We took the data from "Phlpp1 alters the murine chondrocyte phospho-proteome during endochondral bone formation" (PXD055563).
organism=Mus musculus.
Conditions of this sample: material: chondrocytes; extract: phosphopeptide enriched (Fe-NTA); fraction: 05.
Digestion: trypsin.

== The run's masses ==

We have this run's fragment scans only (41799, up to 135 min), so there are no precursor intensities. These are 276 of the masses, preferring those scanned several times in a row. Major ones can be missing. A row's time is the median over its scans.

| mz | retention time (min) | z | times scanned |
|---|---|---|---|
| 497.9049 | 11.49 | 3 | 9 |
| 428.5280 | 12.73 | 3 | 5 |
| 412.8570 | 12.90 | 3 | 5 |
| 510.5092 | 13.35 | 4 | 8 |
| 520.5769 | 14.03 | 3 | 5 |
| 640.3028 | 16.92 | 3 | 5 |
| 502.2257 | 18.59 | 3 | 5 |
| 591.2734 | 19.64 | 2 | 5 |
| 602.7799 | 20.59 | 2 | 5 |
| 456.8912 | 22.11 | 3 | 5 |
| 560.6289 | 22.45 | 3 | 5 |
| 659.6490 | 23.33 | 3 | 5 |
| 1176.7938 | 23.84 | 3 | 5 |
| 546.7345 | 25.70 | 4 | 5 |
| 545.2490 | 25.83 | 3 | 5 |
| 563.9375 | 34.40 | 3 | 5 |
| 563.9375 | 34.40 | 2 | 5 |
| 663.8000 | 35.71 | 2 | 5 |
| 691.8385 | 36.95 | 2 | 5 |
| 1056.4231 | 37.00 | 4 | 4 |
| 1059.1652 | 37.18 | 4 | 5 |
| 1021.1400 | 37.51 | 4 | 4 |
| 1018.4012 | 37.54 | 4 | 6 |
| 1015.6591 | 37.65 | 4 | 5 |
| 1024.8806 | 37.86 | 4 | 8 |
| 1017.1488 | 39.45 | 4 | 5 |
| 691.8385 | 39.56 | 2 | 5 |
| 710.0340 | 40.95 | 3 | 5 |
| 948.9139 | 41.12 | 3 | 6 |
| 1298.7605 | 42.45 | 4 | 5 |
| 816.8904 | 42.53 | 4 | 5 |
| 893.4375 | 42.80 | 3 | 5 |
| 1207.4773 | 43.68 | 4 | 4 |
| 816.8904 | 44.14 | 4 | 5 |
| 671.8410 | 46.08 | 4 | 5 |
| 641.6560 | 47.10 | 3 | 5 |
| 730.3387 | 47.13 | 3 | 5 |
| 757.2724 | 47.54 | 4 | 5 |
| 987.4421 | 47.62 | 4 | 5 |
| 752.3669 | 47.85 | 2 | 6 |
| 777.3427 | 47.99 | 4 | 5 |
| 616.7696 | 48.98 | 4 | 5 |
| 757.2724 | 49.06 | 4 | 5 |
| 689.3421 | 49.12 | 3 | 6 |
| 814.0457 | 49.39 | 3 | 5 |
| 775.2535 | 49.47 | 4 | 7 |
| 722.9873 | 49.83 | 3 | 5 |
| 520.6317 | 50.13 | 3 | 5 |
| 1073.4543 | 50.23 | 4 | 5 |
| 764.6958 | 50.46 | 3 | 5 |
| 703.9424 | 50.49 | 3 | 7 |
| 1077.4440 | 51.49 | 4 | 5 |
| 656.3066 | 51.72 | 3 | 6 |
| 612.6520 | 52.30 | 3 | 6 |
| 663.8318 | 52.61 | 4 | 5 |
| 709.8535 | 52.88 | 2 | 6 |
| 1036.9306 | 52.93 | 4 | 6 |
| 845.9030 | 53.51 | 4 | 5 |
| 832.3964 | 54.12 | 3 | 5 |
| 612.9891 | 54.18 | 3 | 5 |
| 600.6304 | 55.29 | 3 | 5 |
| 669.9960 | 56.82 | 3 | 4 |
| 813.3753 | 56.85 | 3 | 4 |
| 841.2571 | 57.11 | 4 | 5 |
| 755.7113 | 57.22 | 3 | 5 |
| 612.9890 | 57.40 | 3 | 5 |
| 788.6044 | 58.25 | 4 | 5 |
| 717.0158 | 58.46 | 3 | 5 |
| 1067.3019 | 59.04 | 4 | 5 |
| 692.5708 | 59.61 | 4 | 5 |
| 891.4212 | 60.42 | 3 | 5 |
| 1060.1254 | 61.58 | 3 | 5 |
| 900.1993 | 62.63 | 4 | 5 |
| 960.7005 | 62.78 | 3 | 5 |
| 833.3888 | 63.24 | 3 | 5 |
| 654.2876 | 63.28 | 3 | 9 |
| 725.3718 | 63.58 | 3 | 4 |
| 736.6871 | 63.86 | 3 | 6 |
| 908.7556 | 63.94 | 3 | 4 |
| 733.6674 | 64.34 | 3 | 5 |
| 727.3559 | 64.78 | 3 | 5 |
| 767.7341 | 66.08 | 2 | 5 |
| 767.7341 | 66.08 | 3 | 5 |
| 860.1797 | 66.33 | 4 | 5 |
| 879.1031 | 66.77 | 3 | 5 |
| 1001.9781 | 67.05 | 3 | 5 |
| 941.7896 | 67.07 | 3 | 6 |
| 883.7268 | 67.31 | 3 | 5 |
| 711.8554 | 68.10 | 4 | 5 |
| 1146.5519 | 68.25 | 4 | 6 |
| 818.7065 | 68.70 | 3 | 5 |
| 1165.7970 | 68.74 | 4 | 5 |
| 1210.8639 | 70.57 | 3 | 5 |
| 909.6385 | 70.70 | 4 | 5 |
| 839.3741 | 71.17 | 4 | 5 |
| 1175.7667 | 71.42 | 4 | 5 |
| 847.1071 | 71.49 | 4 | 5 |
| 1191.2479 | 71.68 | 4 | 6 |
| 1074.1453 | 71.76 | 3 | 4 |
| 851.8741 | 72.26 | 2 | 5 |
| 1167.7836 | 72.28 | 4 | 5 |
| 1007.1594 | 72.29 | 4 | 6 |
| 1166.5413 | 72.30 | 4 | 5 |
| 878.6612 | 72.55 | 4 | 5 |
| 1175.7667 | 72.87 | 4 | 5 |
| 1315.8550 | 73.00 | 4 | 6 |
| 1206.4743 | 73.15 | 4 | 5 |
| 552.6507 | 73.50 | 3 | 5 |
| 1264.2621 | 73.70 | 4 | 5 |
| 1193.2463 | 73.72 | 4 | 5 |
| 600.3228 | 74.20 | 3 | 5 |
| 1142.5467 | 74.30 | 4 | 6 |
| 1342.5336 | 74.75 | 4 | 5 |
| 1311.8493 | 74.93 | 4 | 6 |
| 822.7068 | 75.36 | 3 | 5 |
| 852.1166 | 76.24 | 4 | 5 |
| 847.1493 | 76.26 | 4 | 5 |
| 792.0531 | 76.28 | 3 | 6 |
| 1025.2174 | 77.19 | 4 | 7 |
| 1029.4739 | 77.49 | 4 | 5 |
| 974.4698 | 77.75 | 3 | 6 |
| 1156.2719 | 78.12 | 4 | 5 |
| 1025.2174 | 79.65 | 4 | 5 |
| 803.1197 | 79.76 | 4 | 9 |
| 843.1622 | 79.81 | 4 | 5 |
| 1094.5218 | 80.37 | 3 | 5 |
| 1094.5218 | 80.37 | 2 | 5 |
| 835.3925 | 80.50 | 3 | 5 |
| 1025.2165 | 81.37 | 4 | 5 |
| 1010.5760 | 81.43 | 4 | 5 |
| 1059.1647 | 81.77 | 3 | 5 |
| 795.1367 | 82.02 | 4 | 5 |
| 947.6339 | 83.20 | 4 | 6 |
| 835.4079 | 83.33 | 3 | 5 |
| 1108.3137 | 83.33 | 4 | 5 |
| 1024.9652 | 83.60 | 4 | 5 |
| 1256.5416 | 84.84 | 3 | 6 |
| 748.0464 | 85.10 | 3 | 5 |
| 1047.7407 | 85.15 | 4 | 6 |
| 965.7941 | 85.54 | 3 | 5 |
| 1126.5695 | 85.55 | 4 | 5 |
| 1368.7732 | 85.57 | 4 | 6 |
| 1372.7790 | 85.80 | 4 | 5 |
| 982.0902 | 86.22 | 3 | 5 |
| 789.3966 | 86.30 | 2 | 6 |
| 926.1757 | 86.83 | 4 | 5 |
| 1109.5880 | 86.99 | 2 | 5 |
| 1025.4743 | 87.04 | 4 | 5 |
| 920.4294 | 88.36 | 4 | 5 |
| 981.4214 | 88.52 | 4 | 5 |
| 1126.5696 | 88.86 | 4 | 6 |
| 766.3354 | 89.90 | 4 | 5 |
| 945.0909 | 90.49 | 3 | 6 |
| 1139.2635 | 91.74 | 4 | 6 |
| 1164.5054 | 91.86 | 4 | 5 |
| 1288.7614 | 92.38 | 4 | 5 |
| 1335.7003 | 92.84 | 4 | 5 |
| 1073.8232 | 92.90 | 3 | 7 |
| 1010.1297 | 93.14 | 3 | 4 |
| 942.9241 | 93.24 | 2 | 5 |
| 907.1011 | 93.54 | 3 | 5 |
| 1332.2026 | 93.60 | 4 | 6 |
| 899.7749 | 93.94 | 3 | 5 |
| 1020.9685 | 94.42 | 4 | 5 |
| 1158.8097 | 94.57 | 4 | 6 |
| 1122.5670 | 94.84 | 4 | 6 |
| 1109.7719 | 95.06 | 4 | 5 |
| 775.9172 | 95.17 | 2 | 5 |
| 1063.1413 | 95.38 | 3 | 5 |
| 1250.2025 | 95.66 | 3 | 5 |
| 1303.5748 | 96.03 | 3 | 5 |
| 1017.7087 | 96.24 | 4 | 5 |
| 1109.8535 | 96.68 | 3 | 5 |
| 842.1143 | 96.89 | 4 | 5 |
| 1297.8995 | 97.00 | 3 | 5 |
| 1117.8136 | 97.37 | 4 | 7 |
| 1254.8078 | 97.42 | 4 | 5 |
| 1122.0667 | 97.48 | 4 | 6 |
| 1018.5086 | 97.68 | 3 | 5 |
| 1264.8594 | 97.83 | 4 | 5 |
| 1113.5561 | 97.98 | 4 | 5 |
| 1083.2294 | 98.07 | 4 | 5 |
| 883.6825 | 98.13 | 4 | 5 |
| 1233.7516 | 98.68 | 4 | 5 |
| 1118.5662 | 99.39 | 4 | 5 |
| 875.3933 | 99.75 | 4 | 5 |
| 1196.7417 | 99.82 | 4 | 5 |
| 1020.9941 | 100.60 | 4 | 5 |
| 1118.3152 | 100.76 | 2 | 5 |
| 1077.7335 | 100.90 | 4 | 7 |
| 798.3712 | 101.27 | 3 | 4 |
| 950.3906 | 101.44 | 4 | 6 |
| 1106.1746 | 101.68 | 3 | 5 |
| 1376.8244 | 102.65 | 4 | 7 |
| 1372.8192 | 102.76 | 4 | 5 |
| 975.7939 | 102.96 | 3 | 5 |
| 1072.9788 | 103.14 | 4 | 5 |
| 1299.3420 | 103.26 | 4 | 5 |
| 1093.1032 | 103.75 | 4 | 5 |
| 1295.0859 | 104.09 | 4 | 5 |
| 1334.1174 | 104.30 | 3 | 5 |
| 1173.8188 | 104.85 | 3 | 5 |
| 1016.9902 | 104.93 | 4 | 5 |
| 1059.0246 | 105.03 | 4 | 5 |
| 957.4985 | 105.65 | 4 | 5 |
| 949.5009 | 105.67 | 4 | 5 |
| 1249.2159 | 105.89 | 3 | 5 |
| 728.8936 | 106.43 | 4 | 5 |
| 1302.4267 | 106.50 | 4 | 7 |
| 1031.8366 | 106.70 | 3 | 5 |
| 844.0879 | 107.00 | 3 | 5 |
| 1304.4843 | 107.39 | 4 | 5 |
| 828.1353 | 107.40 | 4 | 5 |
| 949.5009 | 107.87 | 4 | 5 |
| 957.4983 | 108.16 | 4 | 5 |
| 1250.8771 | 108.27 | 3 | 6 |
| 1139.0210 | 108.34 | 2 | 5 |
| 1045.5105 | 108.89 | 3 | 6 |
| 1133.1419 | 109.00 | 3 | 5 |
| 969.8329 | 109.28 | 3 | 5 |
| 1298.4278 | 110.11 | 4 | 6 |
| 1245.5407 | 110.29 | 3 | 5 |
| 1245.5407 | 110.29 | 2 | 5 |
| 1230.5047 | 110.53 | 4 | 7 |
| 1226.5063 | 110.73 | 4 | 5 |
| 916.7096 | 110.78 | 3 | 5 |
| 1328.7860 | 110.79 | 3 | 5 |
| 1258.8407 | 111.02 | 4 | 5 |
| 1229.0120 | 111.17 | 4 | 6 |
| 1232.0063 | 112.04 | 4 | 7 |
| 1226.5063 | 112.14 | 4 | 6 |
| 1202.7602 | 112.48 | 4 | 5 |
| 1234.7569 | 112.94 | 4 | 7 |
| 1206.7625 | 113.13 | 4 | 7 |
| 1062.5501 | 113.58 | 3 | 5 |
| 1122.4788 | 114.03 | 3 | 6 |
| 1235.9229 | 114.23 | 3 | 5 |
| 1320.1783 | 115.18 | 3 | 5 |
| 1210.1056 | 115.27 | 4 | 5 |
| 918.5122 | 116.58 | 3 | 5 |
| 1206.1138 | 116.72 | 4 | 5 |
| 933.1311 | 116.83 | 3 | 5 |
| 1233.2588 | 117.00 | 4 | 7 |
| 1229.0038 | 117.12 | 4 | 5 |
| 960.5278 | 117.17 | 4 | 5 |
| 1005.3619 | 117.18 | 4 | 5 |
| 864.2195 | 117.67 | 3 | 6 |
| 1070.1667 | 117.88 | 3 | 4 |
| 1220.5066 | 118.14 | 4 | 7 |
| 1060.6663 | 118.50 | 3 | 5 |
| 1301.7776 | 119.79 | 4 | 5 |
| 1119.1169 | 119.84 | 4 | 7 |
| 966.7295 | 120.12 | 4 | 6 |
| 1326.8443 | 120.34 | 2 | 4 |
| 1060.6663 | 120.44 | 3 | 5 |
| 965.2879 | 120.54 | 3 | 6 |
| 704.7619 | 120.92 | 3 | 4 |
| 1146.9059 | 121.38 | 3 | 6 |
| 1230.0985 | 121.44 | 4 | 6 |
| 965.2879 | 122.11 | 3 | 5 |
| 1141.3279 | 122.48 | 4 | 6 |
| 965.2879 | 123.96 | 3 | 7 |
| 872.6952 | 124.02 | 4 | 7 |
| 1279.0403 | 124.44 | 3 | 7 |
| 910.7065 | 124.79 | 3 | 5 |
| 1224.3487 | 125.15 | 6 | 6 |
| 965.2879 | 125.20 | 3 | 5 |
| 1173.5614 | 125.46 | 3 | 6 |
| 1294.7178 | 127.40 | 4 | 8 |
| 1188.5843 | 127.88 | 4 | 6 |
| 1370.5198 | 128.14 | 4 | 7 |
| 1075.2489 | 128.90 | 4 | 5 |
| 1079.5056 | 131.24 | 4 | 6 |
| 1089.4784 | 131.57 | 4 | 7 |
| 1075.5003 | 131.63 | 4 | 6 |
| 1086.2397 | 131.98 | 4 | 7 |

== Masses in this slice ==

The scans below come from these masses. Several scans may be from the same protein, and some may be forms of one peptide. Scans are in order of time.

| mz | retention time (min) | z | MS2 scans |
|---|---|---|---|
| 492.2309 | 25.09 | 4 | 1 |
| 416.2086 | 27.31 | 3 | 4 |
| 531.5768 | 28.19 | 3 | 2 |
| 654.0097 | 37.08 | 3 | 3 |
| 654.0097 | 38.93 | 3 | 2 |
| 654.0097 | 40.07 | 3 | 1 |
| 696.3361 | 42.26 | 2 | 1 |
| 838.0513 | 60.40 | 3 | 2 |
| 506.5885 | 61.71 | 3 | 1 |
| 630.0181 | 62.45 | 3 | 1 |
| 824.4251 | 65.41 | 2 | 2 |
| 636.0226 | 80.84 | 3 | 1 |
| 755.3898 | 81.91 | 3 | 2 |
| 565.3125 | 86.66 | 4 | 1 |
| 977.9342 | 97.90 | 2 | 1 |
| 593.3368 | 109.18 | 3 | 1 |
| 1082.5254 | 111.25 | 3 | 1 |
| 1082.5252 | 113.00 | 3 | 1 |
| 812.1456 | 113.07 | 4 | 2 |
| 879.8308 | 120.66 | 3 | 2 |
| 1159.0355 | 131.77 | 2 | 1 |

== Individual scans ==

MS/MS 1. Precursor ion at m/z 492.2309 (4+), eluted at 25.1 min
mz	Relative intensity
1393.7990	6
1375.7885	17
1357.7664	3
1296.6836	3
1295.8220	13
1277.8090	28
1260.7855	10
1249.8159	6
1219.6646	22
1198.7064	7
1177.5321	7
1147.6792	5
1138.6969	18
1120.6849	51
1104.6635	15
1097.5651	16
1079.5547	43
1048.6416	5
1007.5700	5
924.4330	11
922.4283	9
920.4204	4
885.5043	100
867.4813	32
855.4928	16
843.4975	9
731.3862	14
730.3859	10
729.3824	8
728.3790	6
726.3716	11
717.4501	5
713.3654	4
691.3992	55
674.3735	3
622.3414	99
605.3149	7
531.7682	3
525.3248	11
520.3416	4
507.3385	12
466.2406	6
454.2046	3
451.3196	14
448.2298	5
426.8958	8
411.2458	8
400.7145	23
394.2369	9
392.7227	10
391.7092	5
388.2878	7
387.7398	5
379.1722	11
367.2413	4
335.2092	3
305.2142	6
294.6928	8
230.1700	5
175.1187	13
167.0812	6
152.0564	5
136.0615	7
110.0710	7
Interpreted peaks: 175.1187 -> y1 +R; 525.3248 -> y4 +PPR; 335.2092 -> b3^2 +[+304.2071]-ARH; 392.7227 -> b4^2 +D; 1177.5321 -> b7 +T[+79.9663]PD; 411.2458 -> y3-17; 691.3992 -> y6-98; 867.4813 -> b5-98; 1079.5547 -> b7-98; 110.0710 -> H immonium; 305.2142 -> cleaved tag
Interpretation: [+304.2071]-ARHDT[+79.9663]PDPS[+79.9663]PPRR [0.99]

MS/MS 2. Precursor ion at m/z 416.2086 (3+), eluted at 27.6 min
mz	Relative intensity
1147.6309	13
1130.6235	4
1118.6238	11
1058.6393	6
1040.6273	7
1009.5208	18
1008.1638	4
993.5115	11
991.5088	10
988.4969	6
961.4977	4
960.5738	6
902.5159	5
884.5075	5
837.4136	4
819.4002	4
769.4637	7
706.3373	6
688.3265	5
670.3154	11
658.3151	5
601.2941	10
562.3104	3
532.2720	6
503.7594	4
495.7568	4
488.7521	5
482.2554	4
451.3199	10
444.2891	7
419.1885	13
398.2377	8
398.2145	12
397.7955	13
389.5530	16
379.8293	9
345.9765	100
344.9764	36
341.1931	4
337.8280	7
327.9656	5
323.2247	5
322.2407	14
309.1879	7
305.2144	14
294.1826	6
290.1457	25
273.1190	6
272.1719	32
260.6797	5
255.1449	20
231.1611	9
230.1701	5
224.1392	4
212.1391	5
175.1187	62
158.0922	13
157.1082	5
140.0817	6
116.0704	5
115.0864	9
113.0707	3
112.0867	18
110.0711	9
Interpreted peaks: 175.1187 -> y1 +R; 290.1457 -> y2 +D; 419.1885 -> y3 +E; 532.2720 -> y4 +L; 231.1611 -> b1^2 +[+304.2071]-R; 157.1082 -> y1-18; 158.0922 -> y1-17; 273.1190 -> y2-17; 601.2941 -> y5-98; 688.3265 -> y6-98; 309.1879 -> b3-98^2; 112.0867 -> R-17 immonium; 305.2144 -> cleaved tag
Interpretation: [+304.2071]-RSS[+79.9663]LEDR [0.85]; else [+304.2071]-RS[+79.9663]SLEDR [0.10]

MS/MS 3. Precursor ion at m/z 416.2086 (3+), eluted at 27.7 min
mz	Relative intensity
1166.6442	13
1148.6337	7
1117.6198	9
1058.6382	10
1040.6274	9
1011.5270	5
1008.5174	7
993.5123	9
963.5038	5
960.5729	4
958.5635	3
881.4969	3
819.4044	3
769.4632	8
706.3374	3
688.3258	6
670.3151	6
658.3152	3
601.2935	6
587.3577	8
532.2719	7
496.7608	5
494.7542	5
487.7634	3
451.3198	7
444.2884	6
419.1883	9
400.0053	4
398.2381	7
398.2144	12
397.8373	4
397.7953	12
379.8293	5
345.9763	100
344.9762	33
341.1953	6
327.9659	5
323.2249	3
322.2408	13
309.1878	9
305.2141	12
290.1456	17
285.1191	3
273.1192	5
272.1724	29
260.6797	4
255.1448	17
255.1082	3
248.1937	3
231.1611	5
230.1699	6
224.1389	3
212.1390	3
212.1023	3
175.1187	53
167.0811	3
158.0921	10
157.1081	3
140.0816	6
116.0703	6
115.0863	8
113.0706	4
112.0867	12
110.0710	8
Same precursor as scan 2 and at about the same time. Shared peaks include that scan's b1^2, y1, y2, y3 and y4.
Interpreted peaks: 175.1187 -> y1 +R; 290.1456 -> y2 +D; 419.1883 -> y3 +E; 532.2719 -> y4 +L; 231.1611 -> b1^2 +[+304.2071]-R; 157.1081 -> y1-18; 158.0921 -> y1-17; 273.1192 -> y2-17; 601.2935 -> y5-98; 688.3258 -> y6-98; 309.1878 -> b3-98^2; 487.7634 -> b6-98^2; 112.0867 -> R-17 immonium; 305.2141 -> cleaved tag
Interpretation: [+304.2071]-RSS[+79.9663]LEDR [0.90]; else [+304.2071]-RS[+79.9663]SLEDR [0.10]

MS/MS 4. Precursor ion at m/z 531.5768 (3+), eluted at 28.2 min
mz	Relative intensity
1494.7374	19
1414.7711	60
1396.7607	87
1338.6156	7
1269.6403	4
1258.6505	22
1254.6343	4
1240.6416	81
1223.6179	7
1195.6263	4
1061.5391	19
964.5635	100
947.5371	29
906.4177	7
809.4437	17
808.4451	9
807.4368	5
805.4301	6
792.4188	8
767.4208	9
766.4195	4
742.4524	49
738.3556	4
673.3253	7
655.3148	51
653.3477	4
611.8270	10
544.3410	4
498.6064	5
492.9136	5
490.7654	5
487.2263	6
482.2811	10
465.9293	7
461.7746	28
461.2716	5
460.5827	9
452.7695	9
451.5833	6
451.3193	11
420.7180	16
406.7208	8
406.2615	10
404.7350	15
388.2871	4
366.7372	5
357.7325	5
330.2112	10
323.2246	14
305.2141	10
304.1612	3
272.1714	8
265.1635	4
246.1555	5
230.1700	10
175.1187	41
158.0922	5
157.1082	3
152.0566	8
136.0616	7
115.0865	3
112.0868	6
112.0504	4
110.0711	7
Interpreted peaks: 175.1187 -> y1 +R; 406.2615 -> b1 +[+304.2071]-T; 330.2112 -> b3^2 +PR; 420.7180 -> b4^2 +T[+79.9663]; 157.1082 -> y1-18; 158.0922 -> y1-17; 487.2263 -> y4-98; 655.3148 -> y6-98; 742.4524 -> b4-98; 112.0868 -> R-17 immonium; 305.2141 -> cleaved tag
Interpretation: [+304.2071]-TPRT[+79.9663]PAS[+79.9663]QDR [0.99]

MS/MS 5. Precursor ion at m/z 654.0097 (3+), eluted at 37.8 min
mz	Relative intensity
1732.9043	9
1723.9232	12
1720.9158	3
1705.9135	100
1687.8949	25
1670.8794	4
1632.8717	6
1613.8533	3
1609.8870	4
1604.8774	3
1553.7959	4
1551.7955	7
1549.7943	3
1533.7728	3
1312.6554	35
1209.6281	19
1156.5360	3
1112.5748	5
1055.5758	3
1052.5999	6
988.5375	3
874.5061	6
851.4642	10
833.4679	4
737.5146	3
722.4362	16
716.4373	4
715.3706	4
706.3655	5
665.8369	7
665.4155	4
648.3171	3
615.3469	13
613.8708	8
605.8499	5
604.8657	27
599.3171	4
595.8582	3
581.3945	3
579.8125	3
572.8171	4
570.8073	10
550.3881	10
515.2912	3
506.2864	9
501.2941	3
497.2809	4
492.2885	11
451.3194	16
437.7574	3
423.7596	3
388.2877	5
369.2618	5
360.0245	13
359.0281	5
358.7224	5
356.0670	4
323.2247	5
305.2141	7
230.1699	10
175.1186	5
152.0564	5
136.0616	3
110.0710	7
Interpreted peaks: 451.3194 -> y1 +K[+304.2071]; 550.3881 -> y2 +V; 665.4155 -> y3 +D; 722.4362 -> y4 +G; 988.5375 -> y6 +HE; 833.4679 -> y5-18; 716.4373 -> b4-98; 358.7224 -> b4-98^2; 874.5061 -> b6-98; 437.7574 -> b6-98^2; 506.2864 -> b7-98^2; 570.8073 -> b8-98^2; 599.3171 -> b9-98^2; 1312.6554 -> b10-98; 706.3655 -> b11-98^2; 110.0710 -> H immonium; 305.2141 -> cleaved tag
Interpretation: [+304.2071]-RSVS[+79.9663]ASHEGDVK[+304.2071] [0.50]; else [+304.2071]-RS[+79.9663]VSASHEGDVK[+304.2071] [0.40]

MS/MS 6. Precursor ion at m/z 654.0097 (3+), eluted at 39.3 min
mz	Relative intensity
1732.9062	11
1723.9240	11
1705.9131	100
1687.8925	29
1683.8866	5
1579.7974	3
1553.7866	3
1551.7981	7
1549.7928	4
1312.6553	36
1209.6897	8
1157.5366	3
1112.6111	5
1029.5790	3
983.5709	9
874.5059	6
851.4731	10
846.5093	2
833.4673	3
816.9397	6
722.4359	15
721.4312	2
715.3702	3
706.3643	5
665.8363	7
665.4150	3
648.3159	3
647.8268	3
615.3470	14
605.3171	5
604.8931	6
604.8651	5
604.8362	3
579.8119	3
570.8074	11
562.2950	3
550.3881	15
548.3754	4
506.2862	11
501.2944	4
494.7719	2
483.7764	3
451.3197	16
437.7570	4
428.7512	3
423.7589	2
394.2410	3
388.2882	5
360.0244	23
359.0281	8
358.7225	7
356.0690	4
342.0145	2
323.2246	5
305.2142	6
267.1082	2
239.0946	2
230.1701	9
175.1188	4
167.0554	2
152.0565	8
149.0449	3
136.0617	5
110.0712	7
Interpreted peaks: 451.3197 -> y1 +K[+304.2071]; 550.3881 -> y2 +V; 665.4150 -> y3 +D; 722.4359 -> y4 +G; 851.4731 -> y5 +E; 494.7719 -> y6^2 +H; 833.4673 -> y5-18; 358.7225 -> b4-98^2; 394.2410 -> b5-98^2; 874.5059 -> b6-98; 437.7570 -> b6-98^2; 506.2862 -> b7-98^2; 570.8074 -> b8-98^2; 1312.6553 -> b10-98; 706.3643 -> b11-98^2; 110.0712 -> H immonium; 305.2142 -> cleaved tag
Interpretation: [+304.2071]-RSVS[+79.9663]ASHEGDVK[+304.2071] [0.55]; else [+304.2071]-RS[+79.9663]VSASHEGDVK[+304.2071] [0.45]

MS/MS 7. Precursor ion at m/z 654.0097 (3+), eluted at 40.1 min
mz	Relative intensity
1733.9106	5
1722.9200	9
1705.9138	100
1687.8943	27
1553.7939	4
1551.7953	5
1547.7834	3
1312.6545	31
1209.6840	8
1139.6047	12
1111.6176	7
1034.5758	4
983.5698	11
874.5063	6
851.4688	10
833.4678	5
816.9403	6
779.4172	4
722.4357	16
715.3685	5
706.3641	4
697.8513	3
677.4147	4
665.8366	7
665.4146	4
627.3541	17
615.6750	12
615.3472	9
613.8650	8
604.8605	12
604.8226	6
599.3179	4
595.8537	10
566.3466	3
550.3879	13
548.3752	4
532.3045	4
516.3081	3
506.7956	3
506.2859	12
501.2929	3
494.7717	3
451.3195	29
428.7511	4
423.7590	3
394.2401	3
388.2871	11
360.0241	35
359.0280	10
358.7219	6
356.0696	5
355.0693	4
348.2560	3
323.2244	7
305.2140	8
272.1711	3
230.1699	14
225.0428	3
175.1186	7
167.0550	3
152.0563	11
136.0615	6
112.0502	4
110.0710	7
Interpreted peaks: 451.3195 -> y1 +K[+304.2071]; 550.3879 -> y2 +V; 665.4146 -> y3 +D; 722.4357 -> y4 +G; 494.7717 -> y6^2 +HE; 833.4678 -> y5-18; 358.7219 -> b4-98^2; 394.2401 -> b5-98^2; 874.5063 -> b6-98; 506.2859 -> b7-98^2; 599.3179 -> b9-98^2; 1312.6545 -> b10-98; 706.3641 -> b11-98^2; 110.0710 -> H immonium; 305.2140 -> cleaved tag
Interpretation: [+304.2071]-RSVS[+79.9663]ASHEGDVK[+304.2071] [0.50]; else [+304.2071]-RS[+79.9663]VSASHEGDVK[+304.2071] [0.45]

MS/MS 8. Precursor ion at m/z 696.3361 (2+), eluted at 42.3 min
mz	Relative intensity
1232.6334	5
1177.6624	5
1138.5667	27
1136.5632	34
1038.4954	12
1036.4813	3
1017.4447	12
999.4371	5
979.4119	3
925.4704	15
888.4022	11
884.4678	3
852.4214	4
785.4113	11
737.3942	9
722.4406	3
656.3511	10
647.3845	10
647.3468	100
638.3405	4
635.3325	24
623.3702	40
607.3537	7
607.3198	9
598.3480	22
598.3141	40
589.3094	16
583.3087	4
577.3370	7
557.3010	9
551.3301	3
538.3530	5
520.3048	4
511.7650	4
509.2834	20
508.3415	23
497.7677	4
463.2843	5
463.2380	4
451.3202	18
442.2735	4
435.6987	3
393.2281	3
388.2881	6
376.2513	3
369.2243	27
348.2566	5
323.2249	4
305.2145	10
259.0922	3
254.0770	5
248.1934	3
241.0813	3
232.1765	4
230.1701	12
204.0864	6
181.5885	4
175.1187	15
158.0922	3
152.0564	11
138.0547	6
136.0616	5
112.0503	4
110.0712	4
Interpreted peaks: 175.1187 -> y1 +R; 369.2243 -> y3 +PP; 442.2735 -> b1 +[+304.2071]-H; 557.3010 -> b2 +D; 785.4113 -> b4 +LD; 158.0922 -> y1-17; 509.2834 -> y5-98; 737.3942 -> y7-98; 852.4214 -> y8-98; 925.4704 -> b6-98; 463.2380 -> b6-98^2; 511.7650 -> b7-98^2; 647.3468 -> p-98^2; 110.0712 -> H immonium; 305.2145 -> cleaved tag
Interpretation: [+304.2071]-HDLDAS[+79.9663]PPR [0.99]

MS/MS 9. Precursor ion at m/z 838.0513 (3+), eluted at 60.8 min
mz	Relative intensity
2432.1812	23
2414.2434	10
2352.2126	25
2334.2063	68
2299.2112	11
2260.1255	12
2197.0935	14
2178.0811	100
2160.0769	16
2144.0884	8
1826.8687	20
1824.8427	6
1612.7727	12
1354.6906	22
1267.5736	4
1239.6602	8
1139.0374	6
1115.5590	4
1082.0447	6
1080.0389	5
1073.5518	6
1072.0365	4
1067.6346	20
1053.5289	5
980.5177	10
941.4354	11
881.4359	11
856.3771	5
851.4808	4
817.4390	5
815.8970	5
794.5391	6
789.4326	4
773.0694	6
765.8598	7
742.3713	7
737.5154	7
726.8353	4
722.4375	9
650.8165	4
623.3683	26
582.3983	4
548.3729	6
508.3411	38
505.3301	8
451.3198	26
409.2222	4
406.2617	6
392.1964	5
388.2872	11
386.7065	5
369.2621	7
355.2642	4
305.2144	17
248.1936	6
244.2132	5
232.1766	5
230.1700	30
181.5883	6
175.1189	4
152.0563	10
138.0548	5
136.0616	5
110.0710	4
Interpreted peaks: no ion series assigned
Interpretation: unknown

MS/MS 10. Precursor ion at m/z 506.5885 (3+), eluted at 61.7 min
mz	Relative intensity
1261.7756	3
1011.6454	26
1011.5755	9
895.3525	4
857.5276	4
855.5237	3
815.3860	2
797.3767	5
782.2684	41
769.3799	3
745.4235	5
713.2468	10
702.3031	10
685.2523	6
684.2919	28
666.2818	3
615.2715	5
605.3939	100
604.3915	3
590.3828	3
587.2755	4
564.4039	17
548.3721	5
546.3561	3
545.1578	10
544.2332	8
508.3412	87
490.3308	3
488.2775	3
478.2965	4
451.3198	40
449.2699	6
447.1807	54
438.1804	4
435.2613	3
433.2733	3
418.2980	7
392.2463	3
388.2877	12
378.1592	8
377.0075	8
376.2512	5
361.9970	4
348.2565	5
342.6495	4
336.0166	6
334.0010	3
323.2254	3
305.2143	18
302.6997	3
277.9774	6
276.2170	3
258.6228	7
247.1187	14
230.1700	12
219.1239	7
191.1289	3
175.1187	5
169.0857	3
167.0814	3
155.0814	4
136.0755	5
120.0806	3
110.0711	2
Interpreted peaks: 451.3198 -> y1 +K[+304.2071]; 418.2980 -> b1 +[+304.2071]-L; 604.3915 -> b3 +VS; 305.2143 -> cleaved tag
Interpretation: [+304.2071]-LVSS[+79.9663]ES[+79.9663]K[+304.2071] [0.75]; else [+304.2071]-LVS[+79.9663]S[+79.9663]ESK[+304.2071] [0.10]; else [+304.2071]-LVS[+79.9663]SES[+79.9663]K[+304.2071] [0.05]

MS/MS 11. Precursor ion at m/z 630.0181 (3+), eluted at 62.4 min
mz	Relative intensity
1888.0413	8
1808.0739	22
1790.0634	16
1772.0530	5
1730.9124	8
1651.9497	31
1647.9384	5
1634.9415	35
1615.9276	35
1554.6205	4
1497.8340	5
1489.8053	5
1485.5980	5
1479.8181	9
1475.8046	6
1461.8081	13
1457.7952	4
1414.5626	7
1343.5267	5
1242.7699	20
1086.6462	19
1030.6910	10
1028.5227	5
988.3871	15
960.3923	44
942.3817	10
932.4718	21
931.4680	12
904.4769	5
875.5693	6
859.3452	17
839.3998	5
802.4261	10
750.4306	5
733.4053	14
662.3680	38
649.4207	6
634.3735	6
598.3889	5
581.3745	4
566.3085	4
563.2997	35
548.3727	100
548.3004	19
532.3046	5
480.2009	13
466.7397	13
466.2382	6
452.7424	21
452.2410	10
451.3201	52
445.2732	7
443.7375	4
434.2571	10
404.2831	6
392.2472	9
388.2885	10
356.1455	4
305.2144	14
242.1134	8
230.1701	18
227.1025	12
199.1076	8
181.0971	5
Interpreted peaks: 451.3201 -> y1 +K[+304.2071]; 598.3889 -> y2 +F; 1030.6910 -> y3 +K[+304.2071]; 1242.7699 -> y5 +PD; 392.2472 -> b1 +[+304.2071]-S; 548.3004 -> b3-98; 1888.0413 -> p; 305.2144 -> cleaved tag
Interpretation: [+304.2071]-SSS[+79.9663]PDK[+304.2071]FK[+304.2071] [0.70]; else [+304.2071]-SS[+79.9663]SPDK[+304.2071]FK[+304.2071] [0.20]

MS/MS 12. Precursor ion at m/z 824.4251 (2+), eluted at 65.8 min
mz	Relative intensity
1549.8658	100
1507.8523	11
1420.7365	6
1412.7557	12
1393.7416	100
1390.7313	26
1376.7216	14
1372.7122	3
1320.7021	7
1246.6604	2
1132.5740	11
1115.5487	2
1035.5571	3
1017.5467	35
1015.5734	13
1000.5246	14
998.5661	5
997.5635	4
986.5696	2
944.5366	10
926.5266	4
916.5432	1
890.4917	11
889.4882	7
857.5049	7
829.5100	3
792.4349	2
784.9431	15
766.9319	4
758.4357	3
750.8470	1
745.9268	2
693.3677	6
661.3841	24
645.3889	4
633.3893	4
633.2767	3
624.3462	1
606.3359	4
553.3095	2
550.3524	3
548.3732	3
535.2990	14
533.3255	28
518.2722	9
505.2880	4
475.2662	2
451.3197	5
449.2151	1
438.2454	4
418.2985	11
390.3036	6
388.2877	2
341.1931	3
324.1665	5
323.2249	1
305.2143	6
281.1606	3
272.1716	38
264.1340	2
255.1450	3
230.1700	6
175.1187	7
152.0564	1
Interpreted peaks: 175.1187 -> y1 +R; 272.1716 -> y2 +P; 633.2767 -> y5 +PPS[+79.9663]; 418.2985 -> b1 +[+304.2071]-L; 533.3255 -> b2 +D; 661.3841 -> b3 +Q; 758.4357 -> b4 +P; 857.5049 -> b5 +V; 944.5366 -> b6 +S; 1015.5734 -> b7 +A; 255.1450 -> y2-17; 341.1931 -> y3-98; 438.2454 -> y4-98; 535.2990 -> y5-98; 606.3359 -> y6-98; 693.3677 -> y7-98; 792.4349 -> y8-98; 889.4882 -> y9-98; 1017.5467 -> y10-98; 1132.5740 -> y11-98; 926.5266 -> b6-18; 997.5635 -> b7-18; 390.3036 -> a1; 633.3893 -> a3; 829.5100 -> a5; 916.5432 -> a6; 305.2143 -> cleaved tag
Interpretation: [+304.2071]-LDQPVSAPPS[+79.9663]PR [0.99]

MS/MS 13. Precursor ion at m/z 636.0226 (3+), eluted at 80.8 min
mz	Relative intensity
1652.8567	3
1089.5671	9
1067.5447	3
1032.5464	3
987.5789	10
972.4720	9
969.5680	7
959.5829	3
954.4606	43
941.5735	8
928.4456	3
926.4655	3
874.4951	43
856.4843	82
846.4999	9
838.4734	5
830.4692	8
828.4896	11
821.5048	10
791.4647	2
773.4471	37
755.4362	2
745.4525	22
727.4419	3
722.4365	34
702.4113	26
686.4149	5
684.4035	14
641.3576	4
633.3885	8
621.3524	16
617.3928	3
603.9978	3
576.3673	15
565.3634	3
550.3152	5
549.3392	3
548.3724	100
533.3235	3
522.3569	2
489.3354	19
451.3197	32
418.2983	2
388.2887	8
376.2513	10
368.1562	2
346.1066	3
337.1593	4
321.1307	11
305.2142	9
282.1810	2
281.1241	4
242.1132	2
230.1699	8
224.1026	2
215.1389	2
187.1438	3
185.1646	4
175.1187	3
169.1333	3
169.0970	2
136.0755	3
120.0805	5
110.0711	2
Interpreted peaks: 451.3197 -> y1 +K[+304.2071]; 548.3724 -> y2 +P; 722.4365 -> y4 +SS; 821.5048 -> y5 +V; 376.2513 -> b1 +[+304.2071]-A; 489.3354 -> b2 +L; 576.3673 -> b3 +S; 633.3885 -> b4 +G; 972.4720 -> b7 +S[+79.9663]AT; 617.3928 -> y3-18; 702.4113 -> b5-98; 773.4471 -> b6-98; 874.4951 -> b7-98; 954.4606 -> b7-18; 987.5789 -> b8-98; 1067.5447 -> b8-18; 187.1438 -> internal-TL-28; 215.1389 -> internal-TL; 305.2142 -> cleaved tag
Interpretation: [+304.2071]-ALSGS[+79.9663]ATLVSSPK[+304.2071] [0.98]

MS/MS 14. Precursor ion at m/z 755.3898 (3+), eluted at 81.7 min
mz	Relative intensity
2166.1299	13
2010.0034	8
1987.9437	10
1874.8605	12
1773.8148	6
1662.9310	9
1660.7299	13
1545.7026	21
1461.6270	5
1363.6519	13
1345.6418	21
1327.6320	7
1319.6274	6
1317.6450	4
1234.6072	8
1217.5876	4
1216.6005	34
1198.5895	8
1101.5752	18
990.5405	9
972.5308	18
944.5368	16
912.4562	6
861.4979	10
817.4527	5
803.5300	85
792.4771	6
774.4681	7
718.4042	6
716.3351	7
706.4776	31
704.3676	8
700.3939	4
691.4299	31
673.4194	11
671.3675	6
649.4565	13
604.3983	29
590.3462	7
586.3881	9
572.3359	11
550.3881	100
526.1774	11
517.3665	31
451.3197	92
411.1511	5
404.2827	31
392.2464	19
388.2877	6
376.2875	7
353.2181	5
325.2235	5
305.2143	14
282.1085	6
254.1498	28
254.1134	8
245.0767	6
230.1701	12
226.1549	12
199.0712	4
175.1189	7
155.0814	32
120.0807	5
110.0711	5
Interpreted peaks: 451.3197 -> y1 +K[+304.2071]; 550.3881 -> y2 +V; 649.4565 -> y3 +V; 706.4776 -> y4 +G; 803.5300 -> y5 +P; 404.2827 -> b1 +[+304.2071]-V; 517.3665 -> b2 +L; 604.3983 -> b3 +S; 691.4299 -> b4 +S; 792.4771 -> b5 +T; 1461.6270 -> b10; 586.3881 -> b3-18; 673.4194 -> b4-18; 774.4681 -> b5-18; 861.4979 -> b6-98; 990.5405 -> b7-98; 1234.6072 -> b9-98; 1363.6519 -> b10-98; 376.2875 -> a1; 155.0814 -> internal-PG; 245.0767 -> internal-ED; 254.1498 -> internal-PGV; 353.2181 -> internal-PGVV; 305.2143 -> cleaved tag
Interpretation: [+304.2071]-VLSSTS[+79.9663]EEDEPGVVK[+304.2071] [0.95]

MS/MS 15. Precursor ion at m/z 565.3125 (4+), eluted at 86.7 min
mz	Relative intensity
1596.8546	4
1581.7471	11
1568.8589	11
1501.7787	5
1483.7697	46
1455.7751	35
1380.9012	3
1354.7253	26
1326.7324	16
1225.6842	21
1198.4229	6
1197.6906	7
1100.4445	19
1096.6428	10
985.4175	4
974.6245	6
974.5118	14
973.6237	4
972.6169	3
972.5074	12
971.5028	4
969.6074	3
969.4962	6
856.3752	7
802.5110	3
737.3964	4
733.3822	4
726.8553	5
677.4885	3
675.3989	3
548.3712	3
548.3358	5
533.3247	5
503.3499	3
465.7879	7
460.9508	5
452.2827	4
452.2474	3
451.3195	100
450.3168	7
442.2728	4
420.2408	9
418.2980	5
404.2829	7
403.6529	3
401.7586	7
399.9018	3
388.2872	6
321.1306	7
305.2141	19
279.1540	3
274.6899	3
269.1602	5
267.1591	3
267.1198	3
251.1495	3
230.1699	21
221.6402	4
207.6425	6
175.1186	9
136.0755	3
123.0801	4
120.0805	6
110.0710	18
Interpreted peaks: 451.3195 -> y1 +K[+304.2071]; 677.4885 -> y3 +II; 420.2408 -> b1 +[+304.2071]-D; 533.3247 -> b2 +I; 802.5110 -> b4 +IR; 401.7586 -> b4^2; 465.7879 -> b5^2 +Q; 726.8553 -> b9^2; 1581.7471 -> b10 +E; 1096.6428 -> b7-98; 1225.6842 -> b8-98; 1354.7253 -> b9-98; 1483.7697 -> b10-98; 1596.8546 -> b11-98; 305.2141 -> cleaved tag
Interpretation: [+304.2071]-DIIRQPS[+79.9663]EEEIIK[+304.2071] [0.99]

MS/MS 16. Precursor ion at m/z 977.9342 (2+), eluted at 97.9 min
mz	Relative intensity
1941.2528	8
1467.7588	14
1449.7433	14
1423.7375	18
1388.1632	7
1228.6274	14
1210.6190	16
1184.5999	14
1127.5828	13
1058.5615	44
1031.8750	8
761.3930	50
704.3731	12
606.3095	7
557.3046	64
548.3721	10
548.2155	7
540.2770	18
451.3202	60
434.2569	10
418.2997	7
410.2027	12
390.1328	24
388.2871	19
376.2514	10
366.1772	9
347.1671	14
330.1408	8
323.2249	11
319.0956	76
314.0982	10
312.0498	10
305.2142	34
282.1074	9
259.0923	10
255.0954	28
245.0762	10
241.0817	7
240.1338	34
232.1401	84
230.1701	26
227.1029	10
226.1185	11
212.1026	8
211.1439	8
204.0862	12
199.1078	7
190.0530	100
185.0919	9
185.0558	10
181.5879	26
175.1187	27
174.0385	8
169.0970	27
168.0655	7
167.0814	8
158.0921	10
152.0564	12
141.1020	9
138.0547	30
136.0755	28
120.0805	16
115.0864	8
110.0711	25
Interpreted peaks: 175.1187 -> y1 +R; 232.1401 -> y2 +G; 347.1671 -> y3 +D; 557.3046 -> y5 +PI; 704.3731 -> y6 +F; 761.3930 -> y7 +G; 1058.5615 -> y10 +PSI; 190.0530 -> b1 +[+42.0106]-M[+15.9949]; 319.0956 -> b2 +E; 390.1328 -> b3 +A; 158.0921 -> y1-17; 330.1408 -> y3-17; 540.2770 -> y5-17; 1127.5828 -> y11-98; 1228.6274 -> y12-98; 1467.7588 -> y15-98; 255.0954 -> b2-64; 141.1020 -> internal-AP-28; 167.0814 -> internal-PS-18; 169.0970 -> internal-AP; 185.0919 -> internal-PS; 211.1439 -> internal-PI; 240.1338 -> internal-APA; 120.0805 -> F immonium
Interpretation: [+42.0106]-M[+15.9949]EAPAATS[+79.9663]PSIGFPIDGR [0.95]

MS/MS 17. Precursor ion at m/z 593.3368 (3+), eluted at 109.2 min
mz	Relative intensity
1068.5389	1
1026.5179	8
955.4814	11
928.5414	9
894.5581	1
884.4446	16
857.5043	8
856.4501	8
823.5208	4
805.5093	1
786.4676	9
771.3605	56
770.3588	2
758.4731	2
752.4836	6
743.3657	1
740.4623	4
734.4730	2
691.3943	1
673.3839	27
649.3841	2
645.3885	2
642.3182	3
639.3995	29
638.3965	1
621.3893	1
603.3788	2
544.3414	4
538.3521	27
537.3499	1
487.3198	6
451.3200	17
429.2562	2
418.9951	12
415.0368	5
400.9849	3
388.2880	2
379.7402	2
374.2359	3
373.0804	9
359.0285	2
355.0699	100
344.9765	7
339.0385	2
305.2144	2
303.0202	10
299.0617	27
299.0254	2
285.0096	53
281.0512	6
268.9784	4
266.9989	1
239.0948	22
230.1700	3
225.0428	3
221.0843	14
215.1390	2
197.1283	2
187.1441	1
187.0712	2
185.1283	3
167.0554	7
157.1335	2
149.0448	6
Interpreted peaks: 451.3200 -> y1 +K[+304.2071]; 538.3521 -> y2 +S; 639.3995 -> y3 +T; 752.4836 -> y4 +L; 823.5208 -> y5 +A; 894.5581 -> y6 +A; 642.3182 -> b3 +[+304.2071]-S[+79.9663]LG; 771.3605 -> b4 +E; 884.4446 -> b5 +I; 955.4814 -> b6 +A; 1026.5179 -> b7 +A; 621.3893 -> y3-18; 734.4730 -> y4-18; 805.5093 -> y5-18; 645.3885 -> y10-17^2; 487.3198 -> b2-98; 544.3414 -> b3-98; 673.3839 -> b4-98; 786.4676 -> b5-98; 857.5043 -> b6-98; 928.5414 -> b7-98; 743.3657 -> a4; 856.4501 -> a5; 157.1335 -> internal-IA-28; 185.1283 -> internal-IA; 187.0712 -> internal-GE; 187.1441 -> internal-LT-28; 197.1283 -> internal-LT-18; 215.1390 -> internal-LT; 305.2144 -> cleaved tag
Interpretation: [+304.2071]-S[+79.9663]LGEIAALTSK[+304.2071] [0.99]

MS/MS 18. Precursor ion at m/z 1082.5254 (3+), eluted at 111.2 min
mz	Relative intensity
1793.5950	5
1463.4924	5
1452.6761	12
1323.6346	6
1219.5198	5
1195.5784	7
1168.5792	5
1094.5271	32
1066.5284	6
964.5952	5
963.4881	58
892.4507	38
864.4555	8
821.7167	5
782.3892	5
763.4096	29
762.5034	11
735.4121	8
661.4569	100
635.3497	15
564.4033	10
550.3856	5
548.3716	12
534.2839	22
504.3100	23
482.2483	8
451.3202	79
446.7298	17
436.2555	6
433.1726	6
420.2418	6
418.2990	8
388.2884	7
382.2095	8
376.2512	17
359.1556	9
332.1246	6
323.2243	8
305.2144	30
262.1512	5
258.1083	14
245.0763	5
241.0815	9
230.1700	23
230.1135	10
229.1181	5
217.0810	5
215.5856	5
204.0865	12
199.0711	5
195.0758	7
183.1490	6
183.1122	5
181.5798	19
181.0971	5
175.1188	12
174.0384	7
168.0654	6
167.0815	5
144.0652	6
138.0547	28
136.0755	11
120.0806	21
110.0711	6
Interpreted peaks: 451.3202 -> y1 +K[+304.2071]; 564.4033 -> y2 +I; 661.4569 -> y3 +P; 762.5034 -> y4 +T; 964.5952 -> y6 +TT; 376.2512 -> b1 +[+304.2071]-A; 504.3100 -> b2 +Q; 635.3497 -> b3 +M; 763.4096 -> b4 +Q; 892.4507 -> b5 +E; 963.4881 -> b6 +A; 1094.5271 -> b7 +M; 1195.5784 -> b8 +T; 1323.6346 -> b9 +Q; 1452.6761 -> b10 +E; 735.4121 -> a4; 864.4555 -> a5; 1066.5284 -> a7; 199.0711 -> internal-DT-18; 217.0810 -> internal-DT; 229.1181 -> internal-EV; 230.1135 -> internal-TQ; 258.1083 -> internal-QE; 332.1246 -> internal-EAM; 359.1556 -> internal-TQE; 433.1726 -> internal-EAMT; 120.0806 -> F immonium; 305.2144 -> cleaved tag
Interpretation: [+304.2071]-AQMQEAMTQEVSDVFS[+79.9663]DTTTPIK[+304.2071] [0.65]; else [+304.2071]-AQMQEAMTQEVS[+79.9663]DVFSDTTTPIK[+304.2071] [0.30]

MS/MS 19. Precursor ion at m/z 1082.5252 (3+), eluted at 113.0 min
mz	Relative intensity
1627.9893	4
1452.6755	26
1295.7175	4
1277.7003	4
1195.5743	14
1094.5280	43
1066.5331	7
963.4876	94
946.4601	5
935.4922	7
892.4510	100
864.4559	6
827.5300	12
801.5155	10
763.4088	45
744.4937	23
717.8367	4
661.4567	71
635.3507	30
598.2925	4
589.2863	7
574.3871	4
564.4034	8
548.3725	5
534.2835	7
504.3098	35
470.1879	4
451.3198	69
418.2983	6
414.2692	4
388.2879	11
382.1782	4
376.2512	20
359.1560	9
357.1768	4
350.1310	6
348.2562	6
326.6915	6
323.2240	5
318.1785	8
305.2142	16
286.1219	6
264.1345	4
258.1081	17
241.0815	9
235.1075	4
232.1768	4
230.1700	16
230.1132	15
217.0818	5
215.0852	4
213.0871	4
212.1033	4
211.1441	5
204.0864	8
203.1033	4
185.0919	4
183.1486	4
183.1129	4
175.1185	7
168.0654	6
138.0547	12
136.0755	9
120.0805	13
Interpreted peaks: 451.3198 -> y1 +K[+304.2071]; 564.4034 -> y2 +I; 661.4567 -> y3 +P; 376.2512 -> b1 +[+304.2071]-A; 504.3098 -> b2 +Q; 635.3507 -> b3 +M; 763.4088 -> b4 +Q; 892.4510 -> b5 +E; 963.4876 -> b6 +A; 1094.5280 -> b7 +M; 1195.5743 -> b8 +T; 1452.6755 -> b10 +QE; 744.4937 -> y4-98; 1295.7175 -> y9-98; 946.4601 -> b6-17; 348.2562 -> a1; 864.4559 -> a5; 935.4922 -> a6; 1066.5331 -> a7; 183.1486 -> internal-PI-28; 185.0919 -> internal-TT-18; 203.1033 -> internal-TT; 211.1441 -> internal-PI; 212.1033 -> internal-TQ-18; 217.0818 -> internal-DT; 230.1132 -> internal-TQ; 235.1075 -> internal-FS; 258.1081 -> internal-QE; 357.1768 -> internal-QEV; 359.1560 -> internal-TQE; 120.0805 -> F immonium; 305.2142 -> cleaved tag
Interpretation: [+304.2071]-AQMQEAMTQEVSDVFSDTTT[+79.9663]PIK[+304.2071] [0.95]

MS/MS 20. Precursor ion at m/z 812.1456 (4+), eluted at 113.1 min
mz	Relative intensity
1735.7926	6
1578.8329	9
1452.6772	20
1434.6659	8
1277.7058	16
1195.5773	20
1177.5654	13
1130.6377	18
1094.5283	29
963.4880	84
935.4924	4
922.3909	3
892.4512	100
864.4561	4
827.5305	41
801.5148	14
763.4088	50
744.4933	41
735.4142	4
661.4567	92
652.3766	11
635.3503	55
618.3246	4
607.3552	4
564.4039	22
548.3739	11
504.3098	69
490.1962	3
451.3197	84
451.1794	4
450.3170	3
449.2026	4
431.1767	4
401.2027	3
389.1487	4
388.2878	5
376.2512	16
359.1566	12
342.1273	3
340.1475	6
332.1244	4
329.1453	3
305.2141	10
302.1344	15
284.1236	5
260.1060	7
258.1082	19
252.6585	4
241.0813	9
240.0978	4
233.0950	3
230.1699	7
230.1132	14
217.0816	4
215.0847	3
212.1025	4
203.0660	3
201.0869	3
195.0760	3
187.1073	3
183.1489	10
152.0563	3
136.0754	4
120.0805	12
Same neutral mass as scan 19, at another charge and at about the same time. Recurring here: that scan's b5, b6, b7, b8, b10, y1, y2 and y3.
Interpreted peaks: 451.3197 -> y1 +K[+304.2071]; 564.4039 -> y2 +I; 661.4567 -> y3 +P; 1177.5654 -> y18^2; 376.2512 -> b1 +[+304.2071]-A; 504.3098 -> b2 +Q; 635.3503 -> b3 +M; 763.4088 -> b4 +Q; 892.4512 -> b5 +E; 963.4880 -> b6 +A; 1094.5283 -> b7 +M; 1195.5773 -> b8 +T; 1452.6772 -> b10 +QE; 744.4933 -> y4-98; 618.3246 -> b3-17; 1434.6659 -> b10-18; 1735.7926 -> b13-18; 607.3552 -> a3; 735.4142 -> a4; 864.4561 -> a5; 935.4924 -> a6; 187.1073 -> internal-VS; 201.0869 -> internal-EA; 203.0660 -> internal-SD; 212.1025 -> internal-TQ-18; 215.0847 -> internal-MT-18; 217.0816 -> internal-DT; 230.1132 -> internal-TQ; 233.0950 -> internal-MT; 240.0978 -> internal-QE-18; 258.1082 -> internal-QE; 260.1060 -> internal-QM; 284.1236 -> internal-VSD-18; 302.1344 -> internal-VSD; 329.1453 -> internal-QEA; 332.1244 -> internal-EAM; 359.1566 -> internal-TQE; 389.1487 -> internal-MQE; 401.2027 -> internal-VSDV; 431.1767 -> internal-EVSD; 449.2026 -> internal-SDVF; 451.1794 -> internal-FSDT; 490.1962 -> internal-MTQE; 120.0805 -> F immonium; 305.2141 -> cleaved tag
Interpretation: [+304.2071]-AQMQEAMTQEVSDVFSDTTT[+79.9663]PIK[+304.2071] [0.95]

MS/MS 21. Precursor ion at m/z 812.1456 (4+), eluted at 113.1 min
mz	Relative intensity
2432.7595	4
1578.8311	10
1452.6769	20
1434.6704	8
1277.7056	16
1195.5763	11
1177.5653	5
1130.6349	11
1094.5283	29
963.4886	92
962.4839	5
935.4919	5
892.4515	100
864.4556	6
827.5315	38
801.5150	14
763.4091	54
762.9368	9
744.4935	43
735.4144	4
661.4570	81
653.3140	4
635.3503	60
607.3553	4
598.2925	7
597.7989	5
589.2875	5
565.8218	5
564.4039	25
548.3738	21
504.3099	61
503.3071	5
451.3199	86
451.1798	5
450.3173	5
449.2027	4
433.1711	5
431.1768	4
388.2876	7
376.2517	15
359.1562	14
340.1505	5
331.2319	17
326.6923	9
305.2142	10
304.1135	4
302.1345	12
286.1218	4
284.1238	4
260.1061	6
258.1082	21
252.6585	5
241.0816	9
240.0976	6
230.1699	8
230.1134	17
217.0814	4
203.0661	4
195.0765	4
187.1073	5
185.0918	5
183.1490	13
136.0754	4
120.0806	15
The same precursor as scan 20 and at about the same time. Recurring here: scan 20's b6, b7, b8, b10, y1, y2, y3 and y18^2.
Interpreted peaks: 451.3199 -> y1 +K[+304.2071]; 564.4039 -> y2 +I; 661.4570 -> y3 +P; 331.2319 -> y3^2; 1177.5653 -> y18^2; 376.2517 -> b1 +[+304.2071]-A; 504.3099 -> b2 +Q; 635.3503 -> b3 +M; 763.4091 -> b4 +Q; 892.4515 -> b5 +E; 963.4886 -> b6 +A; 1094.5283 -> b7 +M; 1195.5763 -> b8 +T; 1452.6769 -> b10 +QE; 744.4935 -> y4-98; 1434.6704 -> b10-18; 607.3553 -> a3; 735.4144 -> a4; 864.4556 -> a5; 935.4919 -> a6; 187.1073 -> internal-VS; 203.0661 -> internal-SD; 217.0814 -> internal-DT; 230.1134 -> internal-TQ; 240.0976 -> internal-QE-18; 258.1082 -> internal-QE; 260.1061 -> internal-QM; 284.1238 -> internal-VSD-18; 302.1345 -> internal-VSD; 304.1135 -> internal-SDT; 359.1562 -> internal-TQE; 431.1768 -> internal-EVSD; 449.2027 -> internal-SDVF; 451.1798 -> internal-FSDT; 120.0806 -> F immonium; 305.2142 -> cleaved tag
Interpretation: [+304.2071]-AQMQEAMTQEVSDVFSDTTT[+79.9663]PIK[+304.2071] [0.90]

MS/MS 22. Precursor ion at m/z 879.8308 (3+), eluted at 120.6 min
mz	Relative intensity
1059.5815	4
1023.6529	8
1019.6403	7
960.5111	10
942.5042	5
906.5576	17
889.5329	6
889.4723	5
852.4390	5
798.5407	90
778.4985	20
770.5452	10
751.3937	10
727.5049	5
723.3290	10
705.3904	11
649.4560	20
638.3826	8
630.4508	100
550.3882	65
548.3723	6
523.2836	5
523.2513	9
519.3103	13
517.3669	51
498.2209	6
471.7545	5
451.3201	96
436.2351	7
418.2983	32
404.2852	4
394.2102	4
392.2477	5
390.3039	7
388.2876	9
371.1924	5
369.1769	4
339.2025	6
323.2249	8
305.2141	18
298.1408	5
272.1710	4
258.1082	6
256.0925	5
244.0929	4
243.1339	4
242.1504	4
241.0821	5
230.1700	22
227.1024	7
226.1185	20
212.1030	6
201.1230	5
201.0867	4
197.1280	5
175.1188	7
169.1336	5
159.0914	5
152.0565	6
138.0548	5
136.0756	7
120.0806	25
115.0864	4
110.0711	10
Interpreted peaks: 451.3201 -> y1 +K[+304.2071]; 550.3882 -> y2 +V; 649.4560 -> y3 +V; 778.4985 -> y4 +E; 906.5576 -> y5 +Q; 1019.6403 -> y6 +L; 418.2983 -> b1 +[+304.2071]-L; 517.3669 -> b2 +V; 630.4508 -> b3 +L; 727.5049 -> b4 +P; 798.5407 -> b5 +A; 1023.6529 -> b7 +PQ; 889.5329 -> y5-17; 390.3039 -> a1; 770.5452 -> a5; 201.0867 -> internal-AE; 226.1185 -> internal-PQ; 242.1504 -> internal-QI; 243.1339 -> internal-EL; 258.1082 -> internal-QE; 339.2025 -> internal-PQI; 371.1924 -> internal-ELQ; 394.2102 -> internal-PAPQ; 305.2141 -> cleaved tag
Interpretation: [+304.2071]-LVLPAPQIS[+79.9663]DAELQEVVK[+304.2071] [0.99]

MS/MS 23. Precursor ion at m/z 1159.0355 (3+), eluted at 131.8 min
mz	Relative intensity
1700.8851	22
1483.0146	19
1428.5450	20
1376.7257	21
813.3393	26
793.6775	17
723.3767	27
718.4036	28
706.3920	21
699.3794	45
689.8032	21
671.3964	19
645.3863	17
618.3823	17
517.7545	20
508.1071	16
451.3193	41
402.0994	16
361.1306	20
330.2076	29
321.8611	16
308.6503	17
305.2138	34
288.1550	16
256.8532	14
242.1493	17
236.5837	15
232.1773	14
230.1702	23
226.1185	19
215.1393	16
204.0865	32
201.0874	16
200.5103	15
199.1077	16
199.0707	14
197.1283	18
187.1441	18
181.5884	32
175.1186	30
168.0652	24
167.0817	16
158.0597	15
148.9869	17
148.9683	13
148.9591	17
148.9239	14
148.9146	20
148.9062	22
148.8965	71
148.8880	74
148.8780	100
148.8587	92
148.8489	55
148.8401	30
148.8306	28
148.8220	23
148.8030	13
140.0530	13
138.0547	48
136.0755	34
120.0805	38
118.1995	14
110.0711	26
Interpreted peaks: no ion series assigned
Interpretation: unidentified

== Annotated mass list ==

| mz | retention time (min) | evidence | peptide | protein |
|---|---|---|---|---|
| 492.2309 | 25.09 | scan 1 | [+304.2071]-ARHDT[+79.9663]PDPS[+79.9663]PPRR | Bud13 |
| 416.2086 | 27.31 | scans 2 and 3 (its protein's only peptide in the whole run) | [+304.2071]-RSS[+79.9663]LEDR (site uncertain) | Pex10 (rests on one peptide) |
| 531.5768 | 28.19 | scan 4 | [+304.2071]-TPRT[+79.9663]PAS[+79.9663]QDR | Cdc5l |
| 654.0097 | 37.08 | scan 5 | [+304.2071]-RSVS[+79.9663]ASHEGDVK[+304.2071] (site uncertain) | Lbr |
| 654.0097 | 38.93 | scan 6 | [+304.2071]-RSVS[+79.9663]ASHEGDVK[+304.2071] (site uncertain) | Lbr |
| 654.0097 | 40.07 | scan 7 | [+304.2071]-RSVS[+79.9663]ASHEGDVK[+304.2071] (site uncertain) | Lbr |
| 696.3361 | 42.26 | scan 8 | [+304.2071]-HDLDAS[+79.9663]PPR | Bud13 |
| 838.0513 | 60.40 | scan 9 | no label | - |
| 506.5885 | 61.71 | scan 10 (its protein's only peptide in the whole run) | [+304.2071]-LVSS[+79.9663]ES[+79.9663]K[+304.2071] (site uncertain) | Wfs1 (rests on one peptide) |
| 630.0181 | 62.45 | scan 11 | [+304.2071]-SSS[+79.9663]PDK[+304.2071]FK[+304.2071] (site uncertain) | Ccdc6 |
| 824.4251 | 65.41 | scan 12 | [+304.2071]-LDQPVSAPPS[+79.9663]PR | Ccdc6 |
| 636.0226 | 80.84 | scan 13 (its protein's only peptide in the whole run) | [+304.2071]-ALSGS[+79.9663]ATLVSSPK[+304.2071] | Tmcc2 (rests on one peptide) |
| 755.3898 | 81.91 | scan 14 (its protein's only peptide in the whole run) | [+304.2071]-VLSSTS[+79.9663]EEDEPGVVK[+304.2071] | Ncoa7 (rests on one peptide) |
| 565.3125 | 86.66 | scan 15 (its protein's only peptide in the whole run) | [+304.2071]-DIIRQPS[+79.9663]EEEIIK[+304.2071] | Pea15 (rests on one peptide) |
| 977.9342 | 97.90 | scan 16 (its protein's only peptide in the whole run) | [+42.0106]-M[+15.9949]EAPAATS[+79.9663]PSIGFPIDGR | Trmt13 (rests on one peptide) |
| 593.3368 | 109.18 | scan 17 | [+304.2071]-S[+79.9663]LGEIAALTSK[+304.2071] | Vcl |
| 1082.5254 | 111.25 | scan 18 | [+304.2071]-AQMQEAMTQEVSDVFS[+79.9663]DTTTPIK[+304.2071] (site uncertain) | Vcl |
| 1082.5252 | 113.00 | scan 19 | [+304.2071]-AQMQEAMTQEVSDVFSDTTT[+79.9663]PIK[+304.2071] | Vcl |
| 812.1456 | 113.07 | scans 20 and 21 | [+304.2071]-AQMQEAMTQEVSDVFSDTTT[+79.9663]PIK[+304.2071] | Vcl |
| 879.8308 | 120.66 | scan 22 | [+304.2071]-LVLPAPQIS[+79.9663]DAELQEVVK[+304.2071] | Cdc5l |
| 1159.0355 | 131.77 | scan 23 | no label | - |

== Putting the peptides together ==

- Scans 1 and 8: 2 peptides of BUD13 homolog (Bud13, Q8R149). These scans cover residues 179-191 and 233-241 of its 637 residues.
- Scans 4 and 22: 2 peptides of Cell division cycle 5-like protein (Cdc5l, Q6A068). These scans cover residues 295-312 and 352-361 of its 802 residues.
- Scans 11 and 12: 2 peptides of Coiled-coil domain-containing protein 6 (Ccdc6, D3YZP9). These scans cover residues 228-239 and 410-417 of its 469 residues.
- Scans 17, 18, 19, 20 and 21: 2 peptides of Vinculin (Vcl, Q64727). These scans cover residues 434-444 and 585-607 of its 1066 residues.